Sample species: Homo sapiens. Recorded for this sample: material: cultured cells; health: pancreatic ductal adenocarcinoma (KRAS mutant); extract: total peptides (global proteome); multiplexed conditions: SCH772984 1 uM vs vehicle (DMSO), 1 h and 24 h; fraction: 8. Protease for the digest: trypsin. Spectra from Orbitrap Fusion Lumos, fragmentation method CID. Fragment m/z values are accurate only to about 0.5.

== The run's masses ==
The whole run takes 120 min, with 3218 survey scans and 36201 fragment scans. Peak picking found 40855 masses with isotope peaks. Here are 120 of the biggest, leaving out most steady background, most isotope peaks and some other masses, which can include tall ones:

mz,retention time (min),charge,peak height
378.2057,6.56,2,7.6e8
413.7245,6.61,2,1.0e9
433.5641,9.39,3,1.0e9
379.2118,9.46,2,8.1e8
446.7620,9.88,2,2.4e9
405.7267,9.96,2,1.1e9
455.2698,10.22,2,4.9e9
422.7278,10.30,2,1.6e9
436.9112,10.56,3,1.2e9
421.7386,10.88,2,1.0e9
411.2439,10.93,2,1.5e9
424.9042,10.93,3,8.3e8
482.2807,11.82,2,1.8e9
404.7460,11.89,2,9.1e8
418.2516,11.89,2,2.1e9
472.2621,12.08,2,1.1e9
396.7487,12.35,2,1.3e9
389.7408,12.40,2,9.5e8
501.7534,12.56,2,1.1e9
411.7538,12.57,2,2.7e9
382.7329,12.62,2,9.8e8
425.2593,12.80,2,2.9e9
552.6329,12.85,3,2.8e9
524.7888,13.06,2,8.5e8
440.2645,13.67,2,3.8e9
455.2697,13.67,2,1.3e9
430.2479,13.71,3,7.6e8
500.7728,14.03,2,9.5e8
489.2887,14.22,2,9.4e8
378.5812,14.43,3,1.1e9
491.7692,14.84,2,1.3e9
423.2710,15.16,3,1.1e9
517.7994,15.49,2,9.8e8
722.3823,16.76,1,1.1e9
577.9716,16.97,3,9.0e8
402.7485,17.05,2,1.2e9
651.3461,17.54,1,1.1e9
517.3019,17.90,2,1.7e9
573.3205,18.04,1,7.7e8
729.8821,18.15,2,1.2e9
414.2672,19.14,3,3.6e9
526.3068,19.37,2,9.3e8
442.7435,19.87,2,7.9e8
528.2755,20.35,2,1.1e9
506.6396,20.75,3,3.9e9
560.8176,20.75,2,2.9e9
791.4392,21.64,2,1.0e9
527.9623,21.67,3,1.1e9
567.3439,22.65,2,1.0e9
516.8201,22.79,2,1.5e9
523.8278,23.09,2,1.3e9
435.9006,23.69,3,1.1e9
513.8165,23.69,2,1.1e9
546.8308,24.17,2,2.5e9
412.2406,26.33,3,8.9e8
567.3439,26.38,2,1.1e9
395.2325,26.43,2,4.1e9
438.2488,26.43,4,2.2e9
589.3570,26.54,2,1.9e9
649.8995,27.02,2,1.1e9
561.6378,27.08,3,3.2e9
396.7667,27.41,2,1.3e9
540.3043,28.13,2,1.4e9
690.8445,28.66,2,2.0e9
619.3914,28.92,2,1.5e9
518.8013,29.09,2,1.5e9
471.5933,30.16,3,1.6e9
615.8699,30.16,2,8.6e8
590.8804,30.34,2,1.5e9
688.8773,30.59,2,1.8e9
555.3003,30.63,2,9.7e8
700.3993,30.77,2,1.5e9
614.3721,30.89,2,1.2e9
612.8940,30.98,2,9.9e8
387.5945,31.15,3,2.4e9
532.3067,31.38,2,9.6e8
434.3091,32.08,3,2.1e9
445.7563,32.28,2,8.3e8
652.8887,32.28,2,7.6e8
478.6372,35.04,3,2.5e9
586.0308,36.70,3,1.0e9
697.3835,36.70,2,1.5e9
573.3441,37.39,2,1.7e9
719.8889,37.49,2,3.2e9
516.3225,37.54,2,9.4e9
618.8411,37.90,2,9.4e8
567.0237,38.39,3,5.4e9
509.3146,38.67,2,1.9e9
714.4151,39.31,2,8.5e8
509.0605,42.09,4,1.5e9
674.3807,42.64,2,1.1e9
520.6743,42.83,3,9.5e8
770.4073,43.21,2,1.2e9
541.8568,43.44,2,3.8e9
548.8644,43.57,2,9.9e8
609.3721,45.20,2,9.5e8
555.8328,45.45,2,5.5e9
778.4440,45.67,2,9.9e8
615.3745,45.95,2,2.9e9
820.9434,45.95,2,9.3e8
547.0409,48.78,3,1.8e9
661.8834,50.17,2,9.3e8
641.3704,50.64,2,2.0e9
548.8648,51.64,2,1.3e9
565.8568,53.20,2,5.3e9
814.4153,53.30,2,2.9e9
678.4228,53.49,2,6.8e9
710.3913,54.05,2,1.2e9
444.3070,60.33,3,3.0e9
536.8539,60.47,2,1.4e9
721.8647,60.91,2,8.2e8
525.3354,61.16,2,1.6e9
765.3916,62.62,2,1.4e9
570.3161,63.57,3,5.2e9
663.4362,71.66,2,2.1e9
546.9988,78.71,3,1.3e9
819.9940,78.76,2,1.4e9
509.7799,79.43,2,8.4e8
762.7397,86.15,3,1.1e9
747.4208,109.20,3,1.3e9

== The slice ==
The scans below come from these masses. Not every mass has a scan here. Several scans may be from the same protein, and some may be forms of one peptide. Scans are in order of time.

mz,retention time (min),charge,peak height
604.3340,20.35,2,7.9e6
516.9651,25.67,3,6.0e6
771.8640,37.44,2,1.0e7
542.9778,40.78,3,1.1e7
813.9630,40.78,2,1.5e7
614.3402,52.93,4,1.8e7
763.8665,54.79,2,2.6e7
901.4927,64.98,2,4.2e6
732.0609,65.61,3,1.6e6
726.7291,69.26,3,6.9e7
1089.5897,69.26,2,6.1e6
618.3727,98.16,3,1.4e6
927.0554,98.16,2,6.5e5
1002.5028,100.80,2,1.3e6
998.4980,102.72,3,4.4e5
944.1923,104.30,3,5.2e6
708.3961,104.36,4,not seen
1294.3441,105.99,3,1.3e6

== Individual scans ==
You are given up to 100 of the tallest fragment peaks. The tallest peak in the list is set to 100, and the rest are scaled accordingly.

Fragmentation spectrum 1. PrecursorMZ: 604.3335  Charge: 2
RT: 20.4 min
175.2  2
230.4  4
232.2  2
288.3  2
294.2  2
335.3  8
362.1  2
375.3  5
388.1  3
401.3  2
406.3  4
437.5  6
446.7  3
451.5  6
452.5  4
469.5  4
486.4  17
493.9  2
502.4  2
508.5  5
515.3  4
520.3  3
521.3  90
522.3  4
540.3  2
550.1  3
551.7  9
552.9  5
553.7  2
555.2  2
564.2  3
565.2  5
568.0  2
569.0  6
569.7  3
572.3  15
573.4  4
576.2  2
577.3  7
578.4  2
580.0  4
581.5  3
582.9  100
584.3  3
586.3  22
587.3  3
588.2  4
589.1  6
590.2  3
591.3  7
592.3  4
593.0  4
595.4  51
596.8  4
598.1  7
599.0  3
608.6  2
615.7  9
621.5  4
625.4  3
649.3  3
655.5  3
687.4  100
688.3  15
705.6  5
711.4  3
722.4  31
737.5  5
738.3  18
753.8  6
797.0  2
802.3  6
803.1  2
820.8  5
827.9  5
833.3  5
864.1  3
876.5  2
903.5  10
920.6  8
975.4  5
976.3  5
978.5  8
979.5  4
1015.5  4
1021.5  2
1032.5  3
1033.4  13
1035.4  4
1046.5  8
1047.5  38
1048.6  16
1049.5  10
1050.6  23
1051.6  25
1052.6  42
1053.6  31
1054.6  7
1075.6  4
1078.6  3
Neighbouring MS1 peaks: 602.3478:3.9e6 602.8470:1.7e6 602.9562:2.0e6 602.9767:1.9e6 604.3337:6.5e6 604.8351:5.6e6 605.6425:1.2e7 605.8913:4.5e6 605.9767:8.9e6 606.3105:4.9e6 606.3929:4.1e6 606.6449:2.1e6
Proposed sequence: [TMTpro]-TDSNPTLR
Match confidence: 0.95
Annotation:
ion	m/z
y(1) +R	175.2
y(2) +L	288.3
y(4) +PT	486.4
y(6) +SN	687.4
b(1) +[TMTpro]-T	406.3
b(2) +D	521.3
b(4) +SN	722.4
b(6) +PT	920.6
b(6)-NH3	903.5
prec-H2O²⁺	595.4
b(2) 13C	522.3
y(6) 13C	688.3

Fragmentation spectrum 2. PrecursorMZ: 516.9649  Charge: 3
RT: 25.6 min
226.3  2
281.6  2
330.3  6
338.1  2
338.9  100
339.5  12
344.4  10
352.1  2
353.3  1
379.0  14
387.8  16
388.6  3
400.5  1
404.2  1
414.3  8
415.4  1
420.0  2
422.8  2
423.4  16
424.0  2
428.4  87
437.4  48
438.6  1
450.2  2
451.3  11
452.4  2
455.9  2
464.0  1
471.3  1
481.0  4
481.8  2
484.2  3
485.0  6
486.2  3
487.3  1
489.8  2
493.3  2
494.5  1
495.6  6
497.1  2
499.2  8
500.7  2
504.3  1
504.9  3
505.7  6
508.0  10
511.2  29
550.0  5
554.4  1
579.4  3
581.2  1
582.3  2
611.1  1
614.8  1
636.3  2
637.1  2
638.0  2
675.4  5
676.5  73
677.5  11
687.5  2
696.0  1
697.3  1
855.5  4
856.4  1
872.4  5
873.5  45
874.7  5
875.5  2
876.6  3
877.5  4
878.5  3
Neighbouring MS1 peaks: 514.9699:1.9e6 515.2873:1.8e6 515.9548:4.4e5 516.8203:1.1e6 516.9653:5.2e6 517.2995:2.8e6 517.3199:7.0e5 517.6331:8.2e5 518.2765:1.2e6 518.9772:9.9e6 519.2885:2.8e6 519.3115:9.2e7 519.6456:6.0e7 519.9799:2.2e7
Proposed sequence: [TMTpro]-HMNSVPQK[TMTpro]
Match confidence: 0.98
Annotation:
ion	m/z
y(1) +K[TMTpro]	451.3
y(2) +Q	579.4
y(3) +P	676.5
y(3)²⁺	338.9
b(3)²⁺ +[TMTpro]-HMN	344.4
b(4)²⁺ +S	387.8
b(5) +V	873.5
b(5)²⁺	437.4
b(7)²⁺ +PQ	550.0
b(4)-H2O²⁺	379.0
b(5)-H2O	855.5
b(5)-H2O²⁺	428.4
a(1)	414.3
prec-H2O³⁺	511.2
y(1) 13C	452.4
y(3) 13C	677.5
b(5)-H2O 13C	856.4

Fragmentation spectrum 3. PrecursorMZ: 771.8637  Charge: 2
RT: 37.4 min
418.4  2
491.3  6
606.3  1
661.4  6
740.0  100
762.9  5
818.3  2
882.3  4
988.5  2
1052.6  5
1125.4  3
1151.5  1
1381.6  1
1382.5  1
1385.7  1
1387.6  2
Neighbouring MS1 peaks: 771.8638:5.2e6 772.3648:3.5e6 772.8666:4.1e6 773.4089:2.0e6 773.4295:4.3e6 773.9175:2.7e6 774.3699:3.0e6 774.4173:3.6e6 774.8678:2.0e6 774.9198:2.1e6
Proposed sequence: [TMTpro]-LGADM[Oxidation]EDVC[Carbamidomethyl]GR
Match confidence: 0.99
Annotation:
ion	m/z
y(4)	491.3
y(5) +D	606.3
y(7) +M[Oxidation]E	882.3
y(10) +GAD	1125.4
b(1) +[TMTpro]-L	418.4
b(4) +GAD	661.4
b(7) +M[Oxidation]ED	1052.6
b(8) +V	1151.5
prec-H2O²⁺	762.9

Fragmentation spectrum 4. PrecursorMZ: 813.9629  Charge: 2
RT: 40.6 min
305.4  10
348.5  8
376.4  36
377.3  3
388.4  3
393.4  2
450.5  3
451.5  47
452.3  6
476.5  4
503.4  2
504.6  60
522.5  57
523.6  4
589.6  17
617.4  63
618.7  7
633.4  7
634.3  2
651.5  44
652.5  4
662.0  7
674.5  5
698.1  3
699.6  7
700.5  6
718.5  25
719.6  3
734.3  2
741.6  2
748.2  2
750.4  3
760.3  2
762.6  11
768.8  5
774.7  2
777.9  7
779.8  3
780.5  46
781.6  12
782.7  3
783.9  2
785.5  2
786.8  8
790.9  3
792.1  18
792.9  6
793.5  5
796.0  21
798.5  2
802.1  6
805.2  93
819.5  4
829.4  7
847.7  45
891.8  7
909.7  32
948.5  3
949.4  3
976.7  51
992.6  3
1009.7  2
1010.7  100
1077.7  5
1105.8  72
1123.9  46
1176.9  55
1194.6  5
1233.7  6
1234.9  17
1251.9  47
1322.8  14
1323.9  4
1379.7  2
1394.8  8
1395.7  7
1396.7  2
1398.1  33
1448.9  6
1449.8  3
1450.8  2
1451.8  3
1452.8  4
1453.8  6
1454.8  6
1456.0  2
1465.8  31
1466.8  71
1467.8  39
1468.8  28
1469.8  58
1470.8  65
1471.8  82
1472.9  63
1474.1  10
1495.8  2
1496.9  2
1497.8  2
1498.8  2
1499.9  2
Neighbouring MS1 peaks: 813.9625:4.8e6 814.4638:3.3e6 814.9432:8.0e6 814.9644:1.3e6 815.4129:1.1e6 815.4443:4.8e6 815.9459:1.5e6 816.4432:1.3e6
Proposed sequence: [TMTpro]-AQITEEEAK[TMTpro]
Match confidence: 0.99
Annotation:
ion	m/z
y(1) +K[TMTpro]	451.5
y(2) +A	522.5
y(3) +E	651.5
y(4) +E	780.5
y(5) +E	909.7
y(6) +T	1010.7
y(7) +I	1123.9
y(8) +Q	1251.9
b(1) +[TMTpro]-A	376.4
b(2) +Q	504.6
b(3) +I	617.4
b(4) +T	718.5
b(5) +E	847.7
b(6) +E	976.7
b(7) +E	1105.8
b(8) +A	1176.9
y(4)-H2O	762.6
y(5)-H2O	891.8
y(8)-NH3	1234.9
a(1)	348.5
a(2)	476.5
a(3)	589.6
prec-H2O²⁺	805.2
b(1) 13C	377.3
y(1) 13C	452.3
y(2) 13C	523.6
y(3) 13C	652.5
b(4) 13C	719.6
y(4) 13C	781.6

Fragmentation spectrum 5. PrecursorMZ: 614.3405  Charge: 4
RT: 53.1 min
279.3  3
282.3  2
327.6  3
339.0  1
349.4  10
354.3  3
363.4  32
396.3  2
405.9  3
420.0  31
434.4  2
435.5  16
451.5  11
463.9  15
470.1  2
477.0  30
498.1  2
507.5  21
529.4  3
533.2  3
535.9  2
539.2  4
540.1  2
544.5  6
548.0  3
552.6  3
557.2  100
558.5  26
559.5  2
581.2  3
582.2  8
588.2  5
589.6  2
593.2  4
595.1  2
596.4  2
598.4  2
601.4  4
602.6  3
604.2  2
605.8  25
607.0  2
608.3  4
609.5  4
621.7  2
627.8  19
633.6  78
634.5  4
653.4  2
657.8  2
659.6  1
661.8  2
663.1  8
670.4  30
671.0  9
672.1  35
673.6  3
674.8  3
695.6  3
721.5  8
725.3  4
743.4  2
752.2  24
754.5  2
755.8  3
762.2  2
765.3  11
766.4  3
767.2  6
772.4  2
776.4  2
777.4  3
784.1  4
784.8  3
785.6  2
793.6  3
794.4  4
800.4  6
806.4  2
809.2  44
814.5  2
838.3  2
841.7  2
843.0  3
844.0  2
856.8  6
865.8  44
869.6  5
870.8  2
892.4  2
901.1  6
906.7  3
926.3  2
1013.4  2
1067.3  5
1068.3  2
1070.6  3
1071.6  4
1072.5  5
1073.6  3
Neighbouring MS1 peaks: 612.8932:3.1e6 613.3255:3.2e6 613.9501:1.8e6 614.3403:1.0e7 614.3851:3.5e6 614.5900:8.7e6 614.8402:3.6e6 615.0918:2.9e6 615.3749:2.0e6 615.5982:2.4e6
Proposed sequence: [TMTpro]-DHPALNYNIVSGPPSHK[TMTpro]
Match confidence: 0.99
Annotation:
ion	m/z
y(1) +K[TMTpro]	451.5
y(2) +H	588.2
y(4) +PS	772.4
y(5) +P	869.6
y(5)²⁺	435.5
y(6)²⁺ +G	463.9
y(7) +S	1013.4
y(7)²⁺	507.5
y(10)²⁺ +NIV	670.4
y(11)²⁺ +Y	752.2
y(12)²⁺ +N	809.2
y(13)²⁺ +L	865.8
y(15)³⁺ +PA	633.6
b(4)	725.3
b(4)²⁺	363.4
b(6)²⁺ +LN	477.0
b(9)²⁺ +YNI	672.1
b(11)²⁺ +VS	765.3
b(1) or b(5)²⁺	420.0
b(2) or y(8)²⁺	557.2
y(5) 13C	870.8

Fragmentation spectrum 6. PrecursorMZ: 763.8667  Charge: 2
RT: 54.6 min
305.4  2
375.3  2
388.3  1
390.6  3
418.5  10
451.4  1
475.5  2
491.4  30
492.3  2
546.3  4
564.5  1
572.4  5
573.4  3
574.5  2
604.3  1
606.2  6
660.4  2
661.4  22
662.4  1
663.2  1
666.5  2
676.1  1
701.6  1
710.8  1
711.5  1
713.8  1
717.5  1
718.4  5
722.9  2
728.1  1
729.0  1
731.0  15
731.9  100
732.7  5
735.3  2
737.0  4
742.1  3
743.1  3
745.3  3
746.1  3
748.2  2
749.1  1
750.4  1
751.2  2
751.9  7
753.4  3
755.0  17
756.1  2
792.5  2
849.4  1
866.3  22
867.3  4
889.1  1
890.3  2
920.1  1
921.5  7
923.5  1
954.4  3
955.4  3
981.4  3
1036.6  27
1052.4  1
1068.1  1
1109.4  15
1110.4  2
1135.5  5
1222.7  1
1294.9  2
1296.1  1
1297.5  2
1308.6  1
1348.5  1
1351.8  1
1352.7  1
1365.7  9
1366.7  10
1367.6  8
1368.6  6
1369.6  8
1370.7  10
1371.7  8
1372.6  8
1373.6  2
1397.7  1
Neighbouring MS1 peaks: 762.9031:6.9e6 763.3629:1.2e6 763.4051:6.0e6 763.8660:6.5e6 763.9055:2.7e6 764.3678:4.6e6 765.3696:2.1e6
Against scan 3, this peptide measures about 15.99 Da lighter. Shared peaks include scan 3's b(1), b(4) and y(5). Moved by the same mass: that scan's b(7) to 1036.6, b(8) to 1135.5, y(7) to 866.3, y(10) to 1109.4.
Proposed sequence: [TMTpro]-LGADMEDVC[Carbamidomethyl]GR
Match confidence: 0.99
Annotation:
ion	m/z
y(5)	606.2
y(7) +ME	866.3
y(8) +D	981.4
y(10) +GA	1109.4
b(1) +[TMTpro]-L	418.5
b(3) +GA	546.3
b(4) +D	661.4
b(5) +M	792.5
b(6) +E	921.5
b(7) +D	1036.6
b(8) +V	1135.5
y(3)-NH3	375.3
y(6)-NH3	718.4
y(4) or y(8)²⁺	491.4
prec-H2O²⁺	755.0
b(4) 13C	662.4
y(7) 13C	867.3
y(10) 13C	1110.4

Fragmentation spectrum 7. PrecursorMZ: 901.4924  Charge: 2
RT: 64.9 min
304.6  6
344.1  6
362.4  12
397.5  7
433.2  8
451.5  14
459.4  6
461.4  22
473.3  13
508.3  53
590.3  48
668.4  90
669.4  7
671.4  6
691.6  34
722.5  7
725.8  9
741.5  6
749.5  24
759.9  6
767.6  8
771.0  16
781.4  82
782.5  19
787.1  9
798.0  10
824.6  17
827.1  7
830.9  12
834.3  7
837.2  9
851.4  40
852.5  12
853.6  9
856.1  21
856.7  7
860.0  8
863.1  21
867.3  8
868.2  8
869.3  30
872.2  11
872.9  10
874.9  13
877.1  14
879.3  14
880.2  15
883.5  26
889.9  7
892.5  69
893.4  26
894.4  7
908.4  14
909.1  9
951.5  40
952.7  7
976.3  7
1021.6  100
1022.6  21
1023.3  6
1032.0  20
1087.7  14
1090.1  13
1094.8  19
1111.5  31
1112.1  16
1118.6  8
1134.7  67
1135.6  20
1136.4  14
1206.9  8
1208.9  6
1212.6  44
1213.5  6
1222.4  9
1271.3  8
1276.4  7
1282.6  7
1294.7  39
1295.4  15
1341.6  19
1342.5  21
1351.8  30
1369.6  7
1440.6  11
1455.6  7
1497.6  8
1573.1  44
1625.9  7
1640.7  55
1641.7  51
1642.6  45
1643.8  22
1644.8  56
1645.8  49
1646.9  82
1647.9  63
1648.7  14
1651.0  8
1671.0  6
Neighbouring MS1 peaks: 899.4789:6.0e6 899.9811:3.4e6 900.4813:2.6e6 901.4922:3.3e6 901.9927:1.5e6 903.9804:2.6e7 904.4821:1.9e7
Proposed sequence: [TMTpro]-GVETC[Carbamidomethyl]GILC[Carbamidomethyl]GK[TMTpro]
Match confidence: 0.99
Annotation:
ion	m/z
y(1) +K[TMTpro]	451.5
y(2) +G	508.3
y(3) +C[Carbamidomethyl]	668.4
y(4) +L	781.4
y(6) +GI	951.5
y(7) +C[Carbamidomethyl]	1111.5
y(8) +T	1212.6
y(9) +E	1341.6
y(9)²⁺	671.4
y(10) +V	1440.6
b(1) +[TMTpro]-G	362.4
b(2) +V	461.4
b(3) +E	590.3
b(4) +T	691.6
b(5) +C[Carbamidomethyl]	851.4
b(6) +G	908.4
b(7) +I	1021.6
b(8) +L	1134.7
b(9) +C[Carbamidomethyl]	1294.7
b(10) +G	1351.8
a(2) or y(1)-H2O	433.2
prec-H2O²⁺	892.5
y(3) 13C	669.4
y(4) 13C	782.5
b(5) 13C	852.5
b(7) 13C	1022.6
b(8) 13C	1135.6
y(8) 13C	1213.5

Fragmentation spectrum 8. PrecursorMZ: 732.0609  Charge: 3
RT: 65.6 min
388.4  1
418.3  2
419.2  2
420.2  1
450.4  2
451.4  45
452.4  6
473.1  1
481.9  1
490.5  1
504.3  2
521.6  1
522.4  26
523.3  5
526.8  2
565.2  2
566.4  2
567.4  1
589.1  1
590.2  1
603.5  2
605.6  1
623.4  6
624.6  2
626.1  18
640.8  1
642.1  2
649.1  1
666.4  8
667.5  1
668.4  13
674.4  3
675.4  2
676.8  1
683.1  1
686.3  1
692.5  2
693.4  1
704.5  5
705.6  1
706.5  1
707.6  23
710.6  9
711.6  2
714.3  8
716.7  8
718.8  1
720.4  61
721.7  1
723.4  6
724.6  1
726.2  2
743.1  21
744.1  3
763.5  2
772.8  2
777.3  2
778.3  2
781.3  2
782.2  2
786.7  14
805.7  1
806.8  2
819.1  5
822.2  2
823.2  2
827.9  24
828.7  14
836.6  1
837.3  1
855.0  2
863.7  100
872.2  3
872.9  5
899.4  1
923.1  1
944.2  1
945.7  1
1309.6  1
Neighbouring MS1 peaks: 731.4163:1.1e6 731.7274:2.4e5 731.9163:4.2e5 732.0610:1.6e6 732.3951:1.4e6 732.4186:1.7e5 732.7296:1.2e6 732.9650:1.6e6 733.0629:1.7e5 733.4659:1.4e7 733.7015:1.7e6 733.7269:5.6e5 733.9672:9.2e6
Proposed sequence: [TMTpro]-M[Oxidation]VGDVTGAQAYASTAK[TMTpro]
Match confidence: 0.99
Annotation:
ion	m/z
y(1) +K[TMTpro]	451.4
y(2) +A	522.4
y(3) +T	623.4
y(4) +S	710.6
y(15)²⁺	872.2
b(4)	723.4
b(10)²⁺	626.1
b(11)²⁺ +Y	707.6
b(12)²⁺ +A	743.1
b(13)²⁺ +S	786.7
b(14)-H2O²⁺	827.9
b(15)-H2O²⁺ or y(15)-NH3²⁺	863.7
y(3) 13C	624.6
y(4) 13C	711.6
b(4) 13C	724.6

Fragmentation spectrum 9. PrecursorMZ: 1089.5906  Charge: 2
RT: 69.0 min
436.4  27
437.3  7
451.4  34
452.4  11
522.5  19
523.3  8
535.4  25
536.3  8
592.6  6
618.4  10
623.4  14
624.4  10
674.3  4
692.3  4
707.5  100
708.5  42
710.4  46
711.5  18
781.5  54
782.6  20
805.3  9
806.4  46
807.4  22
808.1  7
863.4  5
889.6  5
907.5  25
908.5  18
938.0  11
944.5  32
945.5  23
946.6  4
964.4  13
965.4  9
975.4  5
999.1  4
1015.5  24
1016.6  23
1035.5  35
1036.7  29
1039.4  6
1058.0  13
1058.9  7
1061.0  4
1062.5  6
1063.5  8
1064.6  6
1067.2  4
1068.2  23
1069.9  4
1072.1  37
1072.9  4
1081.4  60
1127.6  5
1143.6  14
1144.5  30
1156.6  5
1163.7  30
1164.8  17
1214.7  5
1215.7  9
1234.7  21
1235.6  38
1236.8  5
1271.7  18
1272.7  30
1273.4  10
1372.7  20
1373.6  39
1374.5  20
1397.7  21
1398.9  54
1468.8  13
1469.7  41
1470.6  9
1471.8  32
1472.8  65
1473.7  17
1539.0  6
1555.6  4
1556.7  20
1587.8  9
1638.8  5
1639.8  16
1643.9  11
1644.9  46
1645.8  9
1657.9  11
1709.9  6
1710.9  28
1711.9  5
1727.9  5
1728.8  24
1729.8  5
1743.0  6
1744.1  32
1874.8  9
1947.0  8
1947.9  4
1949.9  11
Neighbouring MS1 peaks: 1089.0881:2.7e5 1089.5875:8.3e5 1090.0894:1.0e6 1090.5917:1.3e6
Relative to scan 8, this peptide measures about 15.99 Da lighter. Recurring here: scan 8's y(1), y(2), y(3) and y(4). Moved by the same mass: scan 8's b(4) to 707.5.
Proposed sequence: [TMTpro]-MVGDVTGAQAYASTAK[TMTpro]
Match confidence: 0.99
Annotation:
ion	m/z
y(1) +K[TMTpro]	451.4
y(2) +A	522.5
y(3) +T	623.4
y(4) +S	710.4
y(5) +A	781.5
y(6) +Y	944.5
y(7) +A	1015.5
y(8) +Q	1143.6
y(9) +A	1214.7
y(10) +G	1271.7
y(11) +T	1372.7
y(12) +V	1471.8
y(14) +GD	1643.9
y(15) +V	1743.0
b(1) +[TMTpro]-M	436.4
b(2) +V	535.4
b(4) +GD	707.5
b(5) +V	806.4
b(6) +T	907.5
b(7) +G	964.4
b(8) +A	1035.5
b(9) +Q	1163.7
b(10) +A	1234.7
b(11) +Y	1397.7
b(12) +A	1468.8
b(15) +STA	1727.9
b(6)-H2O	889.6
b(14)-H2O	1638.8
b(14)-NH3	1639.8
b(15)-H2O	1709.9
b(15)-NH3	1710.9
b(1) 13C	437.3
y(1) 13C	452.4
y(2) 13C	523.3
b(2) 13C	536.3
b(4) 13C	708.5
y(4) 13C	711.5
y(5) 13C	782.6
b(5) 13C	807.4
b(6) 13C	908.5
y(6) 13C	945.5
b(7) 13C	965.4
b(8) 13C	1036.7
b(9) 13C	1164.8
b(15)-NH3 13C	1711.9

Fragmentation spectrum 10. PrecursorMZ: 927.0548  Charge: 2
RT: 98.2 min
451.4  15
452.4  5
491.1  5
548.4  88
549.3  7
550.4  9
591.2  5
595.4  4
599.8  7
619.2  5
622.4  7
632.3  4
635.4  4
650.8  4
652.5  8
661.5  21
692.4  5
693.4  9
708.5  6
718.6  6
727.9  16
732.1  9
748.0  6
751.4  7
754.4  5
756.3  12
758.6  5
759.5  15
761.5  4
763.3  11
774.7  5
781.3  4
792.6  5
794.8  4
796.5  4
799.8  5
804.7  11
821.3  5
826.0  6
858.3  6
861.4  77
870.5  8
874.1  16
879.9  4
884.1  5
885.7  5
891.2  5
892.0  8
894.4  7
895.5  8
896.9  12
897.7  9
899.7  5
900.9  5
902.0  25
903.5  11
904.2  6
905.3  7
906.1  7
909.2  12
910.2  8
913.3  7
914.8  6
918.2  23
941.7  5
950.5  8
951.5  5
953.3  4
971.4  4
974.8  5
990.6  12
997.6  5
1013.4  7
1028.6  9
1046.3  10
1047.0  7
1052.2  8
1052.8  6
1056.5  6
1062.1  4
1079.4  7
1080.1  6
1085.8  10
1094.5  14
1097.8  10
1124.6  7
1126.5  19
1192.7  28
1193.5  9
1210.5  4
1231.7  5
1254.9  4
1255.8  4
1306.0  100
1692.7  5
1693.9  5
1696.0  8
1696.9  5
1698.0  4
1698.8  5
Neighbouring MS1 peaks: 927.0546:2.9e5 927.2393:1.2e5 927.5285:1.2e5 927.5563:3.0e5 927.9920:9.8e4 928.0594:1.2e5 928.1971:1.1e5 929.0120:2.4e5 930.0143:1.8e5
Proposed sequence: [TMTpro]-GFLAQEELLPK[TMTpro]
Match confidence: 0.99
Annotation:
ion	m/z
y(1) +K[TMTpro]	451.4
y(2) +P	548.4
y(3) +L	661.5
y(4) +L	774.7
y(5) +E	903.5
y(8) +AQE	1231.7
b(3) +[TMTpro]-GFL	622.4
b(4) +A	693.4
b(6) +QE	950.5
b(8) +EL	1192.7
b(9) +L	1306.0
y(5)-H2O	885.7
prec-H2O²⁺	918.2
y(2) 13C	549.3
b(6) 13C	951.5
b(8) 13C	1193.5

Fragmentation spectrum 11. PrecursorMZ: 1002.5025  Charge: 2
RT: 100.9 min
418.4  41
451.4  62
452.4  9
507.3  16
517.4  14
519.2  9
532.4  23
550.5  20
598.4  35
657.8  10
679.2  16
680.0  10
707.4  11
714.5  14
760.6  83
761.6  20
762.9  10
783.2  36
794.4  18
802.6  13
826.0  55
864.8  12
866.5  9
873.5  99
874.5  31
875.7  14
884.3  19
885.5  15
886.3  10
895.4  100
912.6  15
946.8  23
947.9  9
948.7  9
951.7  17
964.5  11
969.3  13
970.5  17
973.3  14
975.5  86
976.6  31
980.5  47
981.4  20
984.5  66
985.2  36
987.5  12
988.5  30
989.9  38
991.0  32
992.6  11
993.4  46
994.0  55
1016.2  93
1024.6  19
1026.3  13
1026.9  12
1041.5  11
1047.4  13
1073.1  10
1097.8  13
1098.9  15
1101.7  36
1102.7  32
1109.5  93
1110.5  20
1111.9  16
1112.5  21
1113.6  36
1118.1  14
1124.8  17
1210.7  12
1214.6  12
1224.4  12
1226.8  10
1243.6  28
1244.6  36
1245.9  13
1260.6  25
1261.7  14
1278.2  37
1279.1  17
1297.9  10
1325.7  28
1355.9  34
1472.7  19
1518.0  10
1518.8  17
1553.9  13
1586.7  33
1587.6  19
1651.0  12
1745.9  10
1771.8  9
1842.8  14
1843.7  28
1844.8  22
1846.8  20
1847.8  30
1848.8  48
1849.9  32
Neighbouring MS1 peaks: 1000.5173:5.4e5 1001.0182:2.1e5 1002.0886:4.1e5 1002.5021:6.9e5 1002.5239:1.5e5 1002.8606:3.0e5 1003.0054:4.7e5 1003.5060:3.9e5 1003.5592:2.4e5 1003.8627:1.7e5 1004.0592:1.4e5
Proposed sequence: [TMTpro]-LNFTDEWSSIASSSR
Match confidence: 0.99
Annotation:
ion	m/z
y(5)	507.3
y(7) +SI	707.4
y(8) +S	794.4
y(9) +W	980.5
y(10) +E	1109.5
y(11) +D	1224.4
y(12) +T	1325.7
y(13) +F	1472.7
y(14) +N	1586.7
b(1) +[TMTpro]-L	418.4
b(2) +N	532.4
b(3) +F	679.2
b(5) +TD	895.4
b(6) +E	1024.6
prec-H2O²⁺	993.4
y(9) 13C	981.4
y(10) 13C	1110.5
y(14) 13C	1587.6

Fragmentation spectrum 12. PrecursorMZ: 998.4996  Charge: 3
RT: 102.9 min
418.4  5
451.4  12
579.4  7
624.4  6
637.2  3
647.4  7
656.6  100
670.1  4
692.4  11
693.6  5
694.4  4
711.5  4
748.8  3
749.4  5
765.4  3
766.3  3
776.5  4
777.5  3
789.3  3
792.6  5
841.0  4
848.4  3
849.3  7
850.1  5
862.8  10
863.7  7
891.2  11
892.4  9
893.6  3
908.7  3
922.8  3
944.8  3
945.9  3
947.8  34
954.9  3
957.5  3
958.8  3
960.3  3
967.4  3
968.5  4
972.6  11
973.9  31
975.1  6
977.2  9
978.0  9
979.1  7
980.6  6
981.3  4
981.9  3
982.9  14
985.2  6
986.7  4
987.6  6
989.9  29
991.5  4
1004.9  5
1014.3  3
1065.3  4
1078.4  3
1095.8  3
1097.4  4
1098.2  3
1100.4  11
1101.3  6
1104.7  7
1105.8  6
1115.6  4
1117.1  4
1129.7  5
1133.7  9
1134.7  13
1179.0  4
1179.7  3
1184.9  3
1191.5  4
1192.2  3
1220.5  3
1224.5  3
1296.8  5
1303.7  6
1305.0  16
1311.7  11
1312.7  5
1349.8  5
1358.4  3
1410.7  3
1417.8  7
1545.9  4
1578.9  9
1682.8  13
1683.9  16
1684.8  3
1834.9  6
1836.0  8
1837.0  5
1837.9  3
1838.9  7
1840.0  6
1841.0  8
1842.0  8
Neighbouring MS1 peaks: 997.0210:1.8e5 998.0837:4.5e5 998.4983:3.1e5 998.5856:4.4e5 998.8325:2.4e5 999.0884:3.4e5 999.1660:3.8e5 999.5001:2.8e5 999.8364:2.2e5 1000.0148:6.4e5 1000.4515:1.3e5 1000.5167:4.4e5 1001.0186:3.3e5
Proposed sequence: [Acetyl]-MNHIVQTFSPVNSGQPPNYEM[Oxidation]LK[TMTpro]
Match confidence: 0.99
Annotation:
ion	m/z
y(1) +K[TMTpro]	451.4
y(3) +M[Oxidation]L	711.5
y(8)	1311.7
y(8)²⁺	656.6
y(11)²⁺ +SGQ	792.6
y(14)²⁺ +PVN	947.8
b(5)	637.2
b(6) +Q	765.4
b(9) +TFS	1100.4
b(11) +PV	1296.8
b(15)	1682.8
b(7)-H2O	848.4
b(9) 13C	1101.3
y(8) 13C	1312.7
b(15) 13C	1683.9

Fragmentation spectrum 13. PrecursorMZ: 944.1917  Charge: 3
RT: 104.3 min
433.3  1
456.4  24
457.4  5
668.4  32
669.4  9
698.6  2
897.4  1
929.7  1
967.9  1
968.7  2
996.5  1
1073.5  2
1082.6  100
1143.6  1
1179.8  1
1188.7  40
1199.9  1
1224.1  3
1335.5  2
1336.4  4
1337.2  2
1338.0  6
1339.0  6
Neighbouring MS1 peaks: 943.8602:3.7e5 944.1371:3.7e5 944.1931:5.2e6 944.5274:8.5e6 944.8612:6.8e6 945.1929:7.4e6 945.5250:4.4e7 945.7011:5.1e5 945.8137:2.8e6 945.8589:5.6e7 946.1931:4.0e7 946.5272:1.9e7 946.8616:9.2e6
Proposed sequence: [TMTpro]-QLTSYVGSVRPLVTELDPDAPIR
Match confidence: 0.90
Annotation:
ion	m/z
y(4)	456.4
y(6) +PD	668.4
y(12)	1339.0
b(1) +[TMTpro]-Q	433.3
b(10)²⁺	698.6
b(17)²⁺	1082.6
b(20)²⁺ +PDA	1224.1
y(4) 13C	457.4
y(6) 13C	669.4

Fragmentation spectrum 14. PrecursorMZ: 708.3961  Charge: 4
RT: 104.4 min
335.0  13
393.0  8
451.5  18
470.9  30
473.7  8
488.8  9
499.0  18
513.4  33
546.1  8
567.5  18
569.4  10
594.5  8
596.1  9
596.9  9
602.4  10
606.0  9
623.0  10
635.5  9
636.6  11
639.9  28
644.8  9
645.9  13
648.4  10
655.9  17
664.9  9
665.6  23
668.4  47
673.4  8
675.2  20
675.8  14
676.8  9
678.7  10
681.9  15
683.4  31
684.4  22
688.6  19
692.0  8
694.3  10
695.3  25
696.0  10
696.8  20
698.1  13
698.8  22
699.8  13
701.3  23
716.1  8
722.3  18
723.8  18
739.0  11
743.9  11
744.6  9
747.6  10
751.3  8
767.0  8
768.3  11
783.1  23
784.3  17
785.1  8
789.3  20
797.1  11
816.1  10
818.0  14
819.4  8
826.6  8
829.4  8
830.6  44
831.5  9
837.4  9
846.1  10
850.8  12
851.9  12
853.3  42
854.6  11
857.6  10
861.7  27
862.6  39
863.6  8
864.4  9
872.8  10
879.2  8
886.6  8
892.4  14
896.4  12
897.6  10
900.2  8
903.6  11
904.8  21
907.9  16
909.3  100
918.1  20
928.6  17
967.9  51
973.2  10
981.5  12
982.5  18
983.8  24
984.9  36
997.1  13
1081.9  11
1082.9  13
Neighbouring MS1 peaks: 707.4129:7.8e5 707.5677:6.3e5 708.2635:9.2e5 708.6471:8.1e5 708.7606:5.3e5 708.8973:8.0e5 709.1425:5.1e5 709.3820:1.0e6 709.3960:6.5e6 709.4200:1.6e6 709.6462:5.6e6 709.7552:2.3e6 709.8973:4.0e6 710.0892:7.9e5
Proposed sequence: [TMTpro]-QLTSYVGSVRPLVTELDPDAPIR
Match confidence: 0.95
Annotation:
ion	m/z
y(6)	668.4
y(8) +LD	896.4
y(9)²⁺ +E	513.4
y(15)²⁺	846.1
y(17)²⁺ +GS	918.1
b(13)²⁺	853.3
b(14)²⁺ +T	903.6
y(18)²⁺ or b(15)²⁺	967.9

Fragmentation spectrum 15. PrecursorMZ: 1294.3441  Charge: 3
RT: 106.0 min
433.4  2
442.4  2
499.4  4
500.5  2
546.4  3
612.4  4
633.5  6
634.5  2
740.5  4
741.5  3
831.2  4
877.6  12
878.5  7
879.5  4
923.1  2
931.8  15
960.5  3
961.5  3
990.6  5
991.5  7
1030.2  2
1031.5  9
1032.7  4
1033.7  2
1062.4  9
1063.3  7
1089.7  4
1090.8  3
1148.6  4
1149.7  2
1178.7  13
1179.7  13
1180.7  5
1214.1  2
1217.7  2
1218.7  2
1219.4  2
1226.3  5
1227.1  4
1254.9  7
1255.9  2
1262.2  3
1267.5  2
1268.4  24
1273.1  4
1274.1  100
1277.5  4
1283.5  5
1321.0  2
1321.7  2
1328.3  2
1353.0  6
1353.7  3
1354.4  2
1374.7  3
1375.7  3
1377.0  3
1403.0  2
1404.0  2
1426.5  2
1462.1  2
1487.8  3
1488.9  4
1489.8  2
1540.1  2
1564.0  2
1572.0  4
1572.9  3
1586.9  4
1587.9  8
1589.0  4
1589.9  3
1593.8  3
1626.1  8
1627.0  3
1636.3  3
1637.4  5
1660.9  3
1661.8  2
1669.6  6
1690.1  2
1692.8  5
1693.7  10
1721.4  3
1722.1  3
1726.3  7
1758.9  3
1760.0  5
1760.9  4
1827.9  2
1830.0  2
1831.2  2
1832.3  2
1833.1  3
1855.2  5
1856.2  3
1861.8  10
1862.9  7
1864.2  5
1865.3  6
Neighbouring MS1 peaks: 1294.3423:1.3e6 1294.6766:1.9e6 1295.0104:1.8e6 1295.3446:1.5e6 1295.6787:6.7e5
Proposed sequence: [TMTpro]-QLSPTEAFPVLVGDM[Oxidation]DNSGSLNAQVIHQLGPGLR
Match confidence: 0.99
Annotation:
ion	m/z
y(4)	442.4
y(5) +G	499.4
y(6) +L	612.4
y(7) +Q	740.5
y(8) +H	877.6
y(9) +I	990.6
y(10) +V	1089.7
y(11) +Q	1217.7
y(13) +NA	1403.0
y(20)²⁺	1062.4
b(1) +[TMTpro]-Q	433.4
b(2) +L	546.4
b(3) +S	633.5
b(6) +PTE	960.5
b(7) +A	1031.5
b(8) +F	1178.7
b(10) +PV	1374.7
b(11) +L	1487.8
b(12) +V	1586.9
b(14) +GD	1758.9
b(13)-H2O	1626.1
y(5) 13C	500.5
b(3) 13C	634.5
y(7) 13C	741.5
y(8) 13C	878.5
b(7) 13C	1032.7
y(10) 13C	1090.8
y(11) 13C	1218.7
y(13) 13C	1404.0

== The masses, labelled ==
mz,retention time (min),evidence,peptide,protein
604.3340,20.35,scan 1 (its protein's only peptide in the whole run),[TMTpro]-TDSNPTLR,FBXO11 (rests on one peptide)
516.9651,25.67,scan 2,[TMTpro]-HMNSVPQK[TMTpro],NUP107
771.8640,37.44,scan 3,[TMTpro]-LGADM[Oxidation]EDVC[Carbamidomethyl]GR,APOE
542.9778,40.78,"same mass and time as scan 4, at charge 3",[TMTpro]-AQITEEEAK[TMTpro],NF2
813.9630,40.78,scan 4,[TMTpro]-AQITEEEAK[TMTpro],NF2
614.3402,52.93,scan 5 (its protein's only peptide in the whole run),[TMTpro]-DHPALNYNIVSGPPSHK[TMTpro],SPTLC1 (rests on one peptide)
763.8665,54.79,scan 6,[TMTpro]-LGADMEDVC[Carbamidomethyl]GR,APOE
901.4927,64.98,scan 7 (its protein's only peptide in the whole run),[TMTpro]-GVETC[Carbamidomethyl]GILC[Carbamidomethyl]GK[TMTpro],STAMBP (rests on one peptide)
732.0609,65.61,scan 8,[TMTpro]-M[Oxidation]VGDVTGAQAYASTAK[TMTpro],IFITM2 (or a close relative)
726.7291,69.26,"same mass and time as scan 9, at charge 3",[TMTpro]-MVGDVTGAQAYASTAK[TMTpro],IFITM2 (or a close relative)
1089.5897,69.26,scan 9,[TMTpro]-MVGDVTGAQAYASTAK[TMTpro],IFITM2 (or a close relative)
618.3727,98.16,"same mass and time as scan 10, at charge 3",[TMTpro]-GFLAQEELLPK[TMTpro],NF2
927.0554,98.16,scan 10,[TMTpro]-GFLAQEELLPK[TMTpro],NF2
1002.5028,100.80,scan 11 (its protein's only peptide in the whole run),[TMTpro]-LNFTDEWSSIASSSR,DCAF6 (rests on one peptide)
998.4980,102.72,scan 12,[Acetyl]-MNHIVQTFSPVNSGQPPNYEM[Oxidation]LK[TMTpro],IFITM2
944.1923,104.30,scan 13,[TMTpro]-QLTSYVGSVRPLVTELDPDAPIR,NUP107
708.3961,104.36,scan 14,[TMTpro]-QLTSYVGSVRPLVTELDPDAPIR,NUP107
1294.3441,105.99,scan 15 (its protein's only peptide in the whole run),[TMTpro]-QLSPTEAFPVLVGDM[Oxidation]DNSGSLNAQVIHQLGPGLR,TOMM40 (rests on one peptide)

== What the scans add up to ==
- Scans 2, 13 and 14: 2 peptides of Nuclear pore complex protein Nup107 (NUP107, P57740). These scans cover residues 308-330 and 766-773 of its 925 residues.
- Scans 4 and 10: 2 peptides of Merlin (NF2, P35240). These scans cover residues 161-171 and 388-396 of its 595 residues.
- Scans 8, 9 and 12: 2 peptides of Interferon-induced transmembrane protein 2 (IFITM2, Q01629). These scans cover residues 1-23 and 88-103 of its 132 residues. 1 of the peptides could also come from a close relative.